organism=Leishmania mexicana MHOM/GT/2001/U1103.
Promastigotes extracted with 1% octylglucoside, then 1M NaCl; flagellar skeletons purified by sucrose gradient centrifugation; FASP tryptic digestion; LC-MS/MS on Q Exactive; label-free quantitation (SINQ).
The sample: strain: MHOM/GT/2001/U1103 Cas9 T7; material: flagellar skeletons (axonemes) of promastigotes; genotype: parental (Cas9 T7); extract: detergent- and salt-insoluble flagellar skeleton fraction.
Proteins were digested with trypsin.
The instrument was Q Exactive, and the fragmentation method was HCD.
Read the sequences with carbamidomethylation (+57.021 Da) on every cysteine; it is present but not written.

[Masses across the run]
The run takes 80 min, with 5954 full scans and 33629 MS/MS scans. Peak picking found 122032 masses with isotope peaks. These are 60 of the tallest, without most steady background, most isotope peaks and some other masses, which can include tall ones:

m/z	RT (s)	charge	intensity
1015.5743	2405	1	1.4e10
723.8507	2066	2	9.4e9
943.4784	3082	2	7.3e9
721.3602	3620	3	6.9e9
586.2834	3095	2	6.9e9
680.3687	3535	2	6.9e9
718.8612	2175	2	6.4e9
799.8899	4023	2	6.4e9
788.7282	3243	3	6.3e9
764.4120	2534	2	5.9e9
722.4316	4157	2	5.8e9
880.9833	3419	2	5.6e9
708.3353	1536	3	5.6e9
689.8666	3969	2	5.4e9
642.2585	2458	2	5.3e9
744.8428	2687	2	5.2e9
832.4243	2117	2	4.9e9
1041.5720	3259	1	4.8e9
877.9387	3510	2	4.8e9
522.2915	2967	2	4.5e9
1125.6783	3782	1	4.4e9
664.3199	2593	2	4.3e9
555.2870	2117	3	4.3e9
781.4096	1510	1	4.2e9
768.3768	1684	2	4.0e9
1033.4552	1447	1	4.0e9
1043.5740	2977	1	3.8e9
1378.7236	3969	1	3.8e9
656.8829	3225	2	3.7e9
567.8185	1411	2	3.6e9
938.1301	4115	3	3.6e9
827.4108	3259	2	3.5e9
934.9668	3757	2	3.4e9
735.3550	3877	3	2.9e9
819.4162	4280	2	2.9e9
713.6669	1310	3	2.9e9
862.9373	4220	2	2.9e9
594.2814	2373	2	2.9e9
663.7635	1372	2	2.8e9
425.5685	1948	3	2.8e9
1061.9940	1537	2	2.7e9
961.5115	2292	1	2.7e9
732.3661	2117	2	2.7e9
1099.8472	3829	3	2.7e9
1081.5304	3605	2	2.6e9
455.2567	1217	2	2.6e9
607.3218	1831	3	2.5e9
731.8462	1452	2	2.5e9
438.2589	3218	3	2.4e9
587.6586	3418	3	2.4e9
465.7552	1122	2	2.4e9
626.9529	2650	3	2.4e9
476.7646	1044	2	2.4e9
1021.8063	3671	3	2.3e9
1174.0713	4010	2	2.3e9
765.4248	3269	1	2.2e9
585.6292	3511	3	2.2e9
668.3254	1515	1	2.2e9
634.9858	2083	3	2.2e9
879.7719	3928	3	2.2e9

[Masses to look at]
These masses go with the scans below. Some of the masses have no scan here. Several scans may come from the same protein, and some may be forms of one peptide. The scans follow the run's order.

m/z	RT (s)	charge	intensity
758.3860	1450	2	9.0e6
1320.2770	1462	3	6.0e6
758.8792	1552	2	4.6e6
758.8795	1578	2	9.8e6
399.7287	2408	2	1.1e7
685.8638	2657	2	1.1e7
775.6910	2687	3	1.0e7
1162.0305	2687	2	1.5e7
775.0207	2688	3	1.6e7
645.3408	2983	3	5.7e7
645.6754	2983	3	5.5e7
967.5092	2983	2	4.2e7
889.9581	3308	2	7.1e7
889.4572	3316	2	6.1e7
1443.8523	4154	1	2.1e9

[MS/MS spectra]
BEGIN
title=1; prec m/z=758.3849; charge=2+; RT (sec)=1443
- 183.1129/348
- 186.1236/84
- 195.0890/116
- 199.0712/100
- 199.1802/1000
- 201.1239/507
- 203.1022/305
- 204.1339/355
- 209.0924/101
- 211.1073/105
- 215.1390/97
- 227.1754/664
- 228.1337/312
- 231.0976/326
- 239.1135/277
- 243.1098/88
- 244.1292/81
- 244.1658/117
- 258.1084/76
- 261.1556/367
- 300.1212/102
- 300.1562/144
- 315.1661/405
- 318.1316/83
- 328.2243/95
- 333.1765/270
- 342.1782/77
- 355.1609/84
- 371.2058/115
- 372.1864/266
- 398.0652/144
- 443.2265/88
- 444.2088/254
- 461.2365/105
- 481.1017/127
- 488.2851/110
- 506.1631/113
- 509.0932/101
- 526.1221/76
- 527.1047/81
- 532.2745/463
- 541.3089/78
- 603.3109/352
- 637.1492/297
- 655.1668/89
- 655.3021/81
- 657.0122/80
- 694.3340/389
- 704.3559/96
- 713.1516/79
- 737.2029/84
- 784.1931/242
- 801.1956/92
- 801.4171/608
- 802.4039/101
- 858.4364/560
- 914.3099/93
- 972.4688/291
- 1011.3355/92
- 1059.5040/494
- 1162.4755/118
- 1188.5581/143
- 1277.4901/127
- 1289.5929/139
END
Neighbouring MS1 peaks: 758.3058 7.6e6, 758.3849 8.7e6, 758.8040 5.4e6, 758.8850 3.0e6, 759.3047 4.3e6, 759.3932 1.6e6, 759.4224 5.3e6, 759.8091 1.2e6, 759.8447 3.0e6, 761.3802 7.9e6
Assignments: 186.1236 y2-H2O; 199.1802 a2; 203.1022 int. TE-CO; 204.1339 y2; 215.1390 int. LT; 227.1754 b2; 231.0976 int. TE; 244.1292 int. TAA; 258.1084 int. QE; 300.1212 int. TES-H2O; 315.1661 y3-H2O; 318.1316 int. TES; 328.2243 b3; 333.1765 y3; 372.1864 int. TAAQ; 443.2265 y4-H2O; 444.2088 y4-NH3; 461.2365 y4; 532.2745 y5; 603.3109 y6; 704.3559 y7; 801.4171 y8; 858.4364 y9; 972.4688 y10; 1059.5040 y11; 1188.5581 y12; 1289.5929 y13
Shortlist:
  LLTESNGPTAAQEGK	0.99

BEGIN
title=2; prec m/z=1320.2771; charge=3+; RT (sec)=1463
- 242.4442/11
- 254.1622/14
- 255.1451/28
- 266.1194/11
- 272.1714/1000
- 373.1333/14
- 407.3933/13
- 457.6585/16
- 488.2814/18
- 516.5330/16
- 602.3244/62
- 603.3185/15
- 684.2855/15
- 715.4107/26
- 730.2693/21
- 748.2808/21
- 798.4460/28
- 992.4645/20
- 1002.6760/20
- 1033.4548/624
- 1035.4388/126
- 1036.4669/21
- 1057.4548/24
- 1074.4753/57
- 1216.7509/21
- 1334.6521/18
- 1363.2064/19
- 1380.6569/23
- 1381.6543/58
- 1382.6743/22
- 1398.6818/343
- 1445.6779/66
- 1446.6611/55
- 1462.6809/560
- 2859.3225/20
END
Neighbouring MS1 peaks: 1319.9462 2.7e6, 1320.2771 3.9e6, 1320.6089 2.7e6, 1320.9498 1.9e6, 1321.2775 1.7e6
Assignments: no ion series assigned
Shortlist: no reliable match

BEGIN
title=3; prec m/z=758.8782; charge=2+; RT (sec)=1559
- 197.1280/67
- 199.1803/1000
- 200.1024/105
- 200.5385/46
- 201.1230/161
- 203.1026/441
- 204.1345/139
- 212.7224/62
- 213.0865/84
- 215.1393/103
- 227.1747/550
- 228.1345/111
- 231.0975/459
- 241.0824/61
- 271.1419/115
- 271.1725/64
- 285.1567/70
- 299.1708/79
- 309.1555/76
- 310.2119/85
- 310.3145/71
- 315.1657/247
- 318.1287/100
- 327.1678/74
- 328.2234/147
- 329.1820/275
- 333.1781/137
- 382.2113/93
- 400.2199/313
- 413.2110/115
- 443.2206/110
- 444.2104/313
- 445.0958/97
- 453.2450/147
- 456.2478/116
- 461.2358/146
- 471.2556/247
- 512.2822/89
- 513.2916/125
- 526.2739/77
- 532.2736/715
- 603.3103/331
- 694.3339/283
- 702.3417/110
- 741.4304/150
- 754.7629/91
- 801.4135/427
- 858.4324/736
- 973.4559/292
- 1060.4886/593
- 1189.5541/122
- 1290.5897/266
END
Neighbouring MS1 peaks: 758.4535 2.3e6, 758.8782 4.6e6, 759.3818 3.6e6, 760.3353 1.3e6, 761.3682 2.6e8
Relative to scan 1, the neutral mass is about 0.99 Da heavier. The peaks in common include scan 1's b3, y2, y3, y4, y5, y6, y8 and y9. Shifted by that mass: scan 1's y10 to 973.4559, y11 to 1060.4886, y12 to 1189.5541, y13 to 1290.5897.
Assignments: 197.1280 int. LT-H2O; 199.1803 a2; 200.1024 int. AQ; 203.1026 int. TE-CO; 204.1345 y2; 213.0865 int. TE-H2O; 215.1393 int. LT; 227.1747 b2; 231.0975 int. TE; 271.1419 int. AAQ; 310.2119 b3-H2O; 315.1657 y3-H2O; 318.1287 int. TES; 327.1678 int. GPTA; 328.2234 b3; 333.1781 y3; 443.2206 y4-H2O; 444.2104 y4-NH3; 461.2358 y4; 532.2736 y5; 603.3103 y6; 702.3417 y14²⁺; 801.4135 y8; 858.4324 y9; 973.4559 y10; 1060.4886 y11; 1189.5541 y12; 1290.5897 y13
Shortlist:
  LLTESN[+0.9840]GPTAAQEGK	0.99

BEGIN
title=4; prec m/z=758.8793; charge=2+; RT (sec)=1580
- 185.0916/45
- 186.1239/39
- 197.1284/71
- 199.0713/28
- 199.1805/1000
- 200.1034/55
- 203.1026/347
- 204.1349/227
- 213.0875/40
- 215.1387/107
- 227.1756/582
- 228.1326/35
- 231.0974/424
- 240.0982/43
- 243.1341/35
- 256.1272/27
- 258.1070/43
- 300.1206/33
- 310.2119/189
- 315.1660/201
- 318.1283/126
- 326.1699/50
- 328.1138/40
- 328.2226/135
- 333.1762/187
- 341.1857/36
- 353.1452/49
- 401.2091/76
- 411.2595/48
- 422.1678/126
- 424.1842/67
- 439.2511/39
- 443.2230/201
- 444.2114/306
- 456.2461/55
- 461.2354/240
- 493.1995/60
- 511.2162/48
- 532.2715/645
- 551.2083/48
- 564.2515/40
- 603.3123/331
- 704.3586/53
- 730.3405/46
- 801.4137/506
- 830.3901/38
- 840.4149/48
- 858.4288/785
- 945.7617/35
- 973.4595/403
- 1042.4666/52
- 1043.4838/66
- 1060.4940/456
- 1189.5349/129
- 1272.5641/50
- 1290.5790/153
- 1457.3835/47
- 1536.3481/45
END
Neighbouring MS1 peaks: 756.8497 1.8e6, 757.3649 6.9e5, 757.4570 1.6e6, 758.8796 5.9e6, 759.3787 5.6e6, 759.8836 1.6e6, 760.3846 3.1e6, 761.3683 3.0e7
The same precursor as scan 3 and at about the same time. The peaks in common include that scan's y5, y6, y8, y9, y10, y11, y12 and y13.
Assignments: 186.1239 y2-H2O; 197.1284 int. LT-H2O; 199.1805 a2; 200.1034 int. AQ; 203.1026 int. TE-CO; 204.1349 y2; 213.0875 int. TE-H2O; 215.1387 int. LT; 227.1756 b2; 231.0974 int. TE; 240.0982 int. QE-H2O; 256.1272 int. GPT; 258.1070 int. QE; 300.1206 int. TES-H2O; 310.2119 b3-H2O; 315.1660 y3-H2O; 318.1283 int. TES; 328.2226 b3; 333.1762 y3; 401.2091 y8²⁺; 439.2511 b4-H2O; 443.2230 y4-H2O; 444.2114 y4-NH3; 461.2354 y4; 532.2715 y5; 603.3123 y6; 704.3586 y7; 801.4137 y8; 840.4149 y9-H2O; 858.4288 y9; 973.4595 y10; 1042.4666 y11-H2O; 1060.4940 y11; 1189.5349 y12; 1272.5641 y13-H2O; 1290.5790 y13
Shortlist:
  LLTESN[+0.9840]GPTAAQEGK	0.99

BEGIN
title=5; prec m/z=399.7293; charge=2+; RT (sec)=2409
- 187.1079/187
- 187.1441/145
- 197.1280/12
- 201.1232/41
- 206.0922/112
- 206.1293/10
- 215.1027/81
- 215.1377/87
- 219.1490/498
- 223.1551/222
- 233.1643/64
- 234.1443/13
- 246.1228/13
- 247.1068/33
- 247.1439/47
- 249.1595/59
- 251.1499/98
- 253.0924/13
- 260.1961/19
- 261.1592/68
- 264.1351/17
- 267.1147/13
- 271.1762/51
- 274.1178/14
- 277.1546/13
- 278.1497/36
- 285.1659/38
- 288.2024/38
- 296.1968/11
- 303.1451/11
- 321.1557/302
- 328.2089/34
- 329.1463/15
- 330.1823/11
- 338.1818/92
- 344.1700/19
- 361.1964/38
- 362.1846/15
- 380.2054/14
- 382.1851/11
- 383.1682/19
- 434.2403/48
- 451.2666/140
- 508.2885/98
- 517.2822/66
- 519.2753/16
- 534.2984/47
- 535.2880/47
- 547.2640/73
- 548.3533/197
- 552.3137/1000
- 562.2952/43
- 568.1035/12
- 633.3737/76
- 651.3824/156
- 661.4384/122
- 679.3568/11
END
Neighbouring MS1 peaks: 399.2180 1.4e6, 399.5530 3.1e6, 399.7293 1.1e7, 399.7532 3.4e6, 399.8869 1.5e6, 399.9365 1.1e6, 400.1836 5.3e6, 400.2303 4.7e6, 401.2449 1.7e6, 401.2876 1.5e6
Assignments: no ion series assigned
Shortlist: unidentified

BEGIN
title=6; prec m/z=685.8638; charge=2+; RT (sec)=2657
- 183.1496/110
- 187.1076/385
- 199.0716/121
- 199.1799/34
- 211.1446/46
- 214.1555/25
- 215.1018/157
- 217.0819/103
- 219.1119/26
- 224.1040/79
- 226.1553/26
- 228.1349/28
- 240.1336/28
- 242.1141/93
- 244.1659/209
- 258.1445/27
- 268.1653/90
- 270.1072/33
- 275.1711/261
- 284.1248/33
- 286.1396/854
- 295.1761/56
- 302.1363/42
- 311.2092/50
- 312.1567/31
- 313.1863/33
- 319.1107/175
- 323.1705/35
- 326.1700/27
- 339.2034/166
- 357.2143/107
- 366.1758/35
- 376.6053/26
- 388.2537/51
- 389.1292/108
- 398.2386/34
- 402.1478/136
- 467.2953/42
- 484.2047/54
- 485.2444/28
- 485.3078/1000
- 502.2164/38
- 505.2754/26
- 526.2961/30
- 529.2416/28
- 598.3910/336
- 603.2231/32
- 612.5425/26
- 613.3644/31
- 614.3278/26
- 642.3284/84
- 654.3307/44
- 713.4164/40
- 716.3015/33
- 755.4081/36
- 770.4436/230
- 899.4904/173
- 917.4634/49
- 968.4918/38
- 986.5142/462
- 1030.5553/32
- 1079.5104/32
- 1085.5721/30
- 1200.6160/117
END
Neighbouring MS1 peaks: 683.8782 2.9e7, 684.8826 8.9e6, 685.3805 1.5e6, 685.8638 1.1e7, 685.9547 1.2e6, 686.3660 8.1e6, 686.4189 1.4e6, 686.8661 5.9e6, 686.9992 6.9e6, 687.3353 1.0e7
Assignments: 183.1496 int. LP-CO; 187.1076 int. VS; 199.0716 int. SE-H2O; 211.1446 int. LP; 215.1018 int. VD; 217.0819 int. SE; 258.1445 a3; 268.1653 int. PLG; 275.1711 y3; 284.1248 int. DVS-H2O; 286.1396 b3; 302.1363 int. DVS; 326.1700 int. DLP; 339.2034 int. PLGA; 357.2143 y7²⁺; 388.2537 y4; 389.1292 int. SEGD; 485.2444 y10-NH3²⁺; 485.3078 y5; 598.3910 y6; 713.4164 y7; 770.4436 y8; 899.4904 y9; 968.4918 y10-H2O; 986.5142 y10; 1085.5721 y11; 1200.6160 y12
Shortlist:
  AVDVSEGDLPLGAK	0.99

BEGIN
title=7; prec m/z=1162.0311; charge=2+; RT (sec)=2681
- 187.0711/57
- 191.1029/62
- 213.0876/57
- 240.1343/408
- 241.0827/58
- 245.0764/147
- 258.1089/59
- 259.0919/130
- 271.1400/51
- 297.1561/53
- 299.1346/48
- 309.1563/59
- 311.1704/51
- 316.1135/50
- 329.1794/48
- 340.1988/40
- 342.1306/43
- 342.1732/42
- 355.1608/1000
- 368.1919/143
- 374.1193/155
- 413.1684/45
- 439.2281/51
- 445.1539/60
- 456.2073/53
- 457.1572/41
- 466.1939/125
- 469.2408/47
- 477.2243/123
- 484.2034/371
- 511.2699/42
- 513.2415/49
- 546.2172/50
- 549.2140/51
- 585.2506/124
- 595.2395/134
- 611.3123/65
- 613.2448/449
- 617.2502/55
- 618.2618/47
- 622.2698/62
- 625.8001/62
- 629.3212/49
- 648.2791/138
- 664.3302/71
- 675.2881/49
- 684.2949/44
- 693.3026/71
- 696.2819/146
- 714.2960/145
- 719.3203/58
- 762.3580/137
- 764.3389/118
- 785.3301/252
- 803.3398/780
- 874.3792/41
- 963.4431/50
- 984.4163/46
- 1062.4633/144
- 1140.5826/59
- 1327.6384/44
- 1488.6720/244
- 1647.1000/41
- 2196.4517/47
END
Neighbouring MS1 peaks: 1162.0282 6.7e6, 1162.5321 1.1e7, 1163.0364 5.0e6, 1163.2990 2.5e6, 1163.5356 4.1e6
Assignments: 191.1029 y2; 240.1343 int. APA; 258.1089 int. AAD; 271.1400 int. AAAG; 297.1561 int. AGAP; 311.1704 int. APAA; 316.1135 int. ADE; 329.1794 int. QTV; 355.1608 int. PAAD; 374.1193 int. DEE; 445.1539 int. ADEE; 484.2034 int. PAADE; 613.2448 int. PAADEE; 622.2698 b6; 675.2881 b7-H2O; 693.3026 b7; 764.3389 b8; 785.3301 y8-H2O; 803.3398 y8; 874.3792 y9; 1062.4633 b11-H2O
Shortlist:
  FGCTGVAASQTVAAAGAPAADEETA	0.90

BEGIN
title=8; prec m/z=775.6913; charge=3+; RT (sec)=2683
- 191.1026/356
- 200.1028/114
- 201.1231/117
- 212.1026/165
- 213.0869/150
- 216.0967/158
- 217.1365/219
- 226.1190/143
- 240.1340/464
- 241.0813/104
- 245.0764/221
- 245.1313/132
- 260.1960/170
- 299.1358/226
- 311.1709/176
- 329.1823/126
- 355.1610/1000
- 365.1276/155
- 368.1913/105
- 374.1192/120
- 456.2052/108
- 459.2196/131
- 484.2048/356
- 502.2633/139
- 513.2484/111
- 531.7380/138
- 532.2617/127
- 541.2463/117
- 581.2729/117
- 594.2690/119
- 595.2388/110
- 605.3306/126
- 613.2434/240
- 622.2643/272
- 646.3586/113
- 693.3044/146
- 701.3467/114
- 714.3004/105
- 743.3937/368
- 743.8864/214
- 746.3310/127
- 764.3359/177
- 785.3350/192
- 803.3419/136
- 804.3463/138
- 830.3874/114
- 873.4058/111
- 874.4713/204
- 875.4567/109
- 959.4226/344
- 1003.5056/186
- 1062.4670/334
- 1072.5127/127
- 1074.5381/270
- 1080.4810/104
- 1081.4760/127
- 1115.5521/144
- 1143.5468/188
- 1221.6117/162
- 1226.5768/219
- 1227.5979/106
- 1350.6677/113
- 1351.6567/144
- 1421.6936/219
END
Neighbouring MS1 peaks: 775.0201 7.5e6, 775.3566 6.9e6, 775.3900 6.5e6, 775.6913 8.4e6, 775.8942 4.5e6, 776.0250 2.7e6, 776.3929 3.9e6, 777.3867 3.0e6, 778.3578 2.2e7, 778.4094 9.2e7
Assignments: 191.1026 y2; 365.1276 b3; 594.2690 a6; 622.2643 b6; 693.3044 b7; 746.3310 b8-H2O; 764.3359 b8; 785.3350 y8-H2O; 803.3419 y8; 804.3463 y8 iso1; 1062.4670 b11-H2O; 1080.4810 b11; 1081.4760 b11 iso1
Shortlist:
  FGCTGVAASQTVAAAGAPAADEETA isolated at M+2	0.90

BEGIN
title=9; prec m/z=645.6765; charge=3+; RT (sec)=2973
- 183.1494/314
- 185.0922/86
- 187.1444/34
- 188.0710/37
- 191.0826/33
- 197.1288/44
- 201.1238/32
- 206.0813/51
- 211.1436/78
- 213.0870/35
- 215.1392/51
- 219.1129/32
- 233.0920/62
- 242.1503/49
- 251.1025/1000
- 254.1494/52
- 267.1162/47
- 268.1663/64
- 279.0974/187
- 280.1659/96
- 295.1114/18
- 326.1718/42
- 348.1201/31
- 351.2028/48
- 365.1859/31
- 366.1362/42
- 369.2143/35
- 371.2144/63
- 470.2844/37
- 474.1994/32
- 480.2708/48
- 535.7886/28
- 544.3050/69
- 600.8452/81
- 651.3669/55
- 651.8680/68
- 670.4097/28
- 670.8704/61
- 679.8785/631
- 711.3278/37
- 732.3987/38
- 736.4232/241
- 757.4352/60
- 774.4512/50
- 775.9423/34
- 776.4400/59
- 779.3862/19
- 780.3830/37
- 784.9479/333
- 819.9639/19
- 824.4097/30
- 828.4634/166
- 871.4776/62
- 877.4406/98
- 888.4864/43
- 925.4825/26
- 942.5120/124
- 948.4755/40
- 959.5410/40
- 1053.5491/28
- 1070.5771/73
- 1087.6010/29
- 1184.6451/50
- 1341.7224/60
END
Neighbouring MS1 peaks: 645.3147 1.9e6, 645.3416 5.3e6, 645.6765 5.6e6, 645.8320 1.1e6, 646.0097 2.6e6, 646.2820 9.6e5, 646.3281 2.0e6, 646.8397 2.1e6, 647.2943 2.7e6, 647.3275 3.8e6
Assignments: 183.1494 int. PI-CO; 185.0922 int. SP; 187.1444 int. TL-CO; 197.1288 int. TL-H2O; 201.1238 int. SI; 211.1436 int. PI; 215.1392 int. TL; 242.1503 int. LQ; 251.1025 a2; 268.1663 int. PIG; 279.0974 b2; 348.1201 b3-H2O; 366.1362 b3; 369.2143 int. PIGT; 371.2144 y3-NH3; 470.2844 y4-NH3; 480.2708 y9²⁺; 535.7886 y10-NH3²⁺; 544.3050 y10²⁺; 600.8452 y11²⁺; 651.3669 y12²⁺; 651.8680 y12²⁺ iso1; 670.4097 y6-NH3; 670.8704 y13-H2O²⁺; 679.8785 y13²⁺; 736.4232 y14²⁺; 757.4352 y7-NH3; 774.4512 y7; 775.9423 y15-H2O²⁺; 776.4400 y15-NH3²⁺; 784.9479 y15²⁺; 819.9639 y16-NH3²⁺; 828.4634 y16²⁺; 871.4776 y8-NH3; 942.5120 y9-NH3; 959.5410 y9; 1070.5771 y10-NH3; 1087.6010 y10; 1341.7224 y13-NH3
Shortlist:
  DYSPIGTLQANSSIVGRR isolated at M+1	0.99

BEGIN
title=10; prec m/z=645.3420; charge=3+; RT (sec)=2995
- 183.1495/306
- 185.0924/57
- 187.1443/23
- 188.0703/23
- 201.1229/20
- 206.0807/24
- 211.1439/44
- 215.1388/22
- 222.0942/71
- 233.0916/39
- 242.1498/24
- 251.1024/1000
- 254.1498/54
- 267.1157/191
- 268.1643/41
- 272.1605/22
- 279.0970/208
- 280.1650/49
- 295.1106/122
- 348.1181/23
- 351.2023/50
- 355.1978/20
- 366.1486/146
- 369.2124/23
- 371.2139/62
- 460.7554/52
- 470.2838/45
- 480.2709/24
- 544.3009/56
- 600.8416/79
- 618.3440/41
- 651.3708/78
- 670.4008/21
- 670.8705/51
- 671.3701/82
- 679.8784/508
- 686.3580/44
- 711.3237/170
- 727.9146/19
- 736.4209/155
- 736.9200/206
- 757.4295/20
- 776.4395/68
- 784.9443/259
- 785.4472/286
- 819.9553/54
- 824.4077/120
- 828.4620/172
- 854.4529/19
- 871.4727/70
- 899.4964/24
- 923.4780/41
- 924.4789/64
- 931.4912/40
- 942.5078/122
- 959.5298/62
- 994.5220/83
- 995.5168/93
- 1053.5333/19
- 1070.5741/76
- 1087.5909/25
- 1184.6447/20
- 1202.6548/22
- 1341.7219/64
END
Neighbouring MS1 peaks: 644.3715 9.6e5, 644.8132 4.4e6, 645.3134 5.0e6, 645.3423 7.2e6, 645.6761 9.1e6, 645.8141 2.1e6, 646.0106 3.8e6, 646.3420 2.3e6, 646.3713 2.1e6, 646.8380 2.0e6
Assignments: 183.1495 int. PI-CO; 185.0924 int. SP; 187.1443 int. TL-CO; 201.1229 int. SI; 211.1439 int. PI; 215.1388 int. TL; 242.1498 int. LQ; 251.1024 a2; 254.1498 int. IGT-H2O; 268.1643 int. PIG; 272.1605 int. IGT; 279.0970 b2; 348.1181 b3-H2O; 355.1978 int. SPIG; 369.2124 int. PIGT; 371.2139 y3-NH3; 470.2838 y4-NH3; 480.2709 y9²⁺; 544.3009 y10²⁺; 600.8416 y11²⁺; 651.3708 y12²⁺; 670.4008 y6-NH3; 670.8705 y13-H2O²⁺; 671.3701 y13-NH3²⁺; 679.8784 y13²⁺; 727.9146 y14-NH3²⁺; 736.4209 y14²⁺; 736.9200 y14²⁺ iso1; 757.4295 y7-NH3; 776.4395 y15-NH3²⁺; 784.9443 y15²⁺; 785.4472 y15²⁺ iso1; 819.9553 y16-NH3²⁺; 828.4620 y16²⁺; 871.4727 y8-NH3; 942.5078 y9-NH3; 959.5298 y9; 1070.5741 y10-NH3; 1087.5909 y10; 1341.7219 y13-NH3
Shortlist:
  DYSPIGTLQANSSIVGRR	0.90

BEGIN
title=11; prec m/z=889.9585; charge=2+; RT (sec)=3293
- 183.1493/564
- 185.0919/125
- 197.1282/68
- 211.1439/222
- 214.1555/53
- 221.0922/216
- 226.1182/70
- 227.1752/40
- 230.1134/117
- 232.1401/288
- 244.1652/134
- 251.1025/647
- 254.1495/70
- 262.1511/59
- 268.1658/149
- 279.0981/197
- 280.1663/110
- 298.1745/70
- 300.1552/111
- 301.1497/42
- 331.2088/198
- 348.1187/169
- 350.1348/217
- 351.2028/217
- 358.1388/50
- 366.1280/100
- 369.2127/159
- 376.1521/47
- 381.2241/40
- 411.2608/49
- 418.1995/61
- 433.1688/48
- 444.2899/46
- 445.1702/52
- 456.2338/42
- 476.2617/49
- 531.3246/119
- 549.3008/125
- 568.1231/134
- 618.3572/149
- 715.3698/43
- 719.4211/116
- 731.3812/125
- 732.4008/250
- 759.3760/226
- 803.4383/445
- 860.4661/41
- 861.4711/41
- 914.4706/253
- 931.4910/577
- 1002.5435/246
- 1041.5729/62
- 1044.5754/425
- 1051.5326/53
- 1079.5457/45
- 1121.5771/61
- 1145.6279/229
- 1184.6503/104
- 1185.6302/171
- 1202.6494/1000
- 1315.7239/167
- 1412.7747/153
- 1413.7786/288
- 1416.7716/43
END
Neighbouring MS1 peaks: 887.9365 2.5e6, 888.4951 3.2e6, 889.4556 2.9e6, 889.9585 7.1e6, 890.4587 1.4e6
Assignments: 183.1493 int. PI-CO; 185.0919 int. SP; 211.1439 int. PI; 232.1401 y2; 251.1025 a2; 268.1658 int. PIG; 279.0981 b2; 280.1663 int. SPI-H2O; 298.1745 int. SPI; 331.2088 y3; 348.1187 b3-H2O; 366.1280 b3; 369.2127 int. PIGT; 444.2899 y4; 445.1702 b4-H2O; 531.3246 y5; 618.3572 y6; 715.3698 y7-NH3; 732.4008 y7; 803.4383 y8; 914.4706 y9-NH3; 931.4910 y9; 1044.5754 y10; 1145.6279 y11; 1184.6503 y12-H2O; 1185.6302 y12-NH3; 1202.6494 y12; 1315.7239 y13; 1412.7747 y14; 1413.7786 y14 iso1
Shortlist:
  DYSPIGTLQANSSIVGR isolated at M+1	0.99

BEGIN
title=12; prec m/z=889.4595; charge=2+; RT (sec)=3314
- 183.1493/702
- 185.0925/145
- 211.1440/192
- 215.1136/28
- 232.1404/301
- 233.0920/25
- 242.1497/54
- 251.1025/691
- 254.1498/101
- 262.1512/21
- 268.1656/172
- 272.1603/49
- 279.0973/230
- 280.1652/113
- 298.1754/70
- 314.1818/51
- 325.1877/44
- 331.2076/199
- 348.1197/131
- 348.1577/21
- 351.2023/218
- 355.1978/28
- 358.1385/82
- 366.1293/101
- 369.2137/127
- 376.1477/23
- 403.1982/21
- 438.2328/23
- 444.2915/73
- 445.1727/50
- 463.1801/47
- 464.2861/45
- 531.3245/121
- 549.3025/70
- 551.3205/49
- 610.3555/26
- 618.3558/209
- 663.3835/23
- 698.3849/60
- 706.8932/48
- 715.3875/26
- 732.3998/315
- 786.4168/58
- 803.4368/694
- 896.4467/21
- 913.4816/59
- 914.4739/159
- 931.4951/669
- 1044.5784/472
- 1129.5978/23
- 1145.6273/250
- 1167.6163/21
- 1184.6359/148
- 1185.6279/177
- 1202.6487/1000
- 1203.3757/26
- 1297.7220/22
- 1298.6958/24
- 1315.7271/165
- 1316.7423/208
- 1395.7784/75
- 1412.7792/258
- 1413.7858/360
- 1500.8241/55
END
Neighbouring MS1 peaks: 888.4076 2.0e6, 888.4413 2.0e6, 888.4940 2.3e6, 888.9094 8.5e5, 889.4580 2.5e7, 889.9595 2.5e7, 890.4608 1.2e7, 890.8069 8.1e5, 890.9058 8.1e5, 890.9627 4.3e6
Against scan 10, the neutral mass is about 156.10 Da lighter. The peaks in common include that scan's b2. Moved by the same mass, divided by the ion's charge: scan 10's y9 to 803.4368 (y8 here), y10 to 931.4951 (y9 here), y15²⁺ to 706.8932 (y14²⁺ here).
Assignments: 183.1493 int. PI-CO; 185.0925 int. SP; 211.1440 int. PI; 215.1136 y2-NH3; 232.1404 y2; 242.1497 int. LQ; 251.1025 a2; 254.1498 int. IGT-H2O; 268.1656 int. PIG; 272.1603 int. IGT; 279.0973 b2; 280.1652 int. SPI-H2O; 298.1754 int. SPI; 314.1818 y3-NH3; 331.2076 y3; 348.1197 b3-H2O; 348.1577 int. YSP; 355.1978 int. SPIG; 366.1293 b3; 369.2137 int. PIGT; 444.2915 y4; 445.1727 b4-H2O; 463.1801 b4; 531.3245 y5; 610.3555 int. PIGTLQ; 618.3558 y6; 698.3849 y14-NH3²⁺; 706.8932 y14²⁺; 732.3998 y7; 786.4168 y8-NH3; 803.4368 y8; 913.4816 y9-H2O; 914.4739 y9-NH3; 931.4951 y9; 1044.5784 y10; 1145.6273 y11; 1184.6359 y12-H2O; 1185.6279 y12-NH3; 1202.6487 y12; 1297.7220 y13-H2O; 1298.6958 y13-NH3; 1315.7271 y13; 1412.7792 y14; 1413.7858 y14 iso1
Shortlist:
  DYSPIGTLQANSSIVGR	0.99

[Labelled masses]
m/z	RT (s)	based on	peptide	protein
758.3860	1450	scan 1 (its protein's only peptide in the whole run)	LLTESNGPTAAQEGK	TLC domain-containing protein (E9B1X8) (rests on one peptide)
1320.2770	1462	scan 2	not assigned	-
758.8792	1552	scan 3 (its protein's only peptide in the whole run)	LLTESN[+0.9840]GPTAAQEGK	TLC domain-containing protein (E9B1X8) (rests on one peptide)
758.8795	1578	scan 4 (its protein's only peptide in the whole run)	LLTESN[+0.9840]GPTAAQEGK	TLC domain-containing protein (E9B1X8) (rests on one peptide)
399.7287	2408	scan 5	not assigned	-
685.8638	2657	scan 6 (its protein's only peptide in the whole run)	AVDVSEGDLPLGAK	Kinesin (E9B0S3) (rests on one peptide)
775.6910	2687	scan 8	FGCTGVAASQTVAAAGAPAADEETA isolated at M+2	Uncharacterized protein (E9AKQ5)
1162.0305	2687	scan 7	FGCTGVAASQTVAAAGAPAADEETA	Uncharacterized protein (E9AKQ5)
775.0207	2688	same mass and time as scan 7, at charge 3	FGCTGVAASQTVAAAGAPAADEETA	Uncharacterized protein (E9AKQ5)
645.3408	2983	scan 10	DYSPIGTLQANSSIVGRR	Uncharacterized protein (E9AKQ5)
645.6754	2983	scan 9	DYSPIGTLQANSSIVGRR isolated at M+1	Uncharacterized protein (E9AKQ5)
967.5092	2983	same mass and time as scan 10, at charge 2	DYSPIGTLQANSSIVGRR	Uncharacterized protein (E9AKQ5)
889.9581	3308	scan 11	DYSPIGTLQANSSIVGR isolated at M+1	Uncharacterized protein (E9AKQ5)
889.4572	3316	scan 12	DYSPIGTLQANSSIVGR	Uncharacterized protein (E9AKQ5)
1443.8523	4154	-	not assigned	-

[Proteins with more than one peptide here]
- Scans 7, 8, 9, 10, 11 and 12: 3 peptides of Uncharacterized protein (LMXM_06_0270, E9AKQ5). These scans cover residues 264-281 and 288-312 of its 312 residues.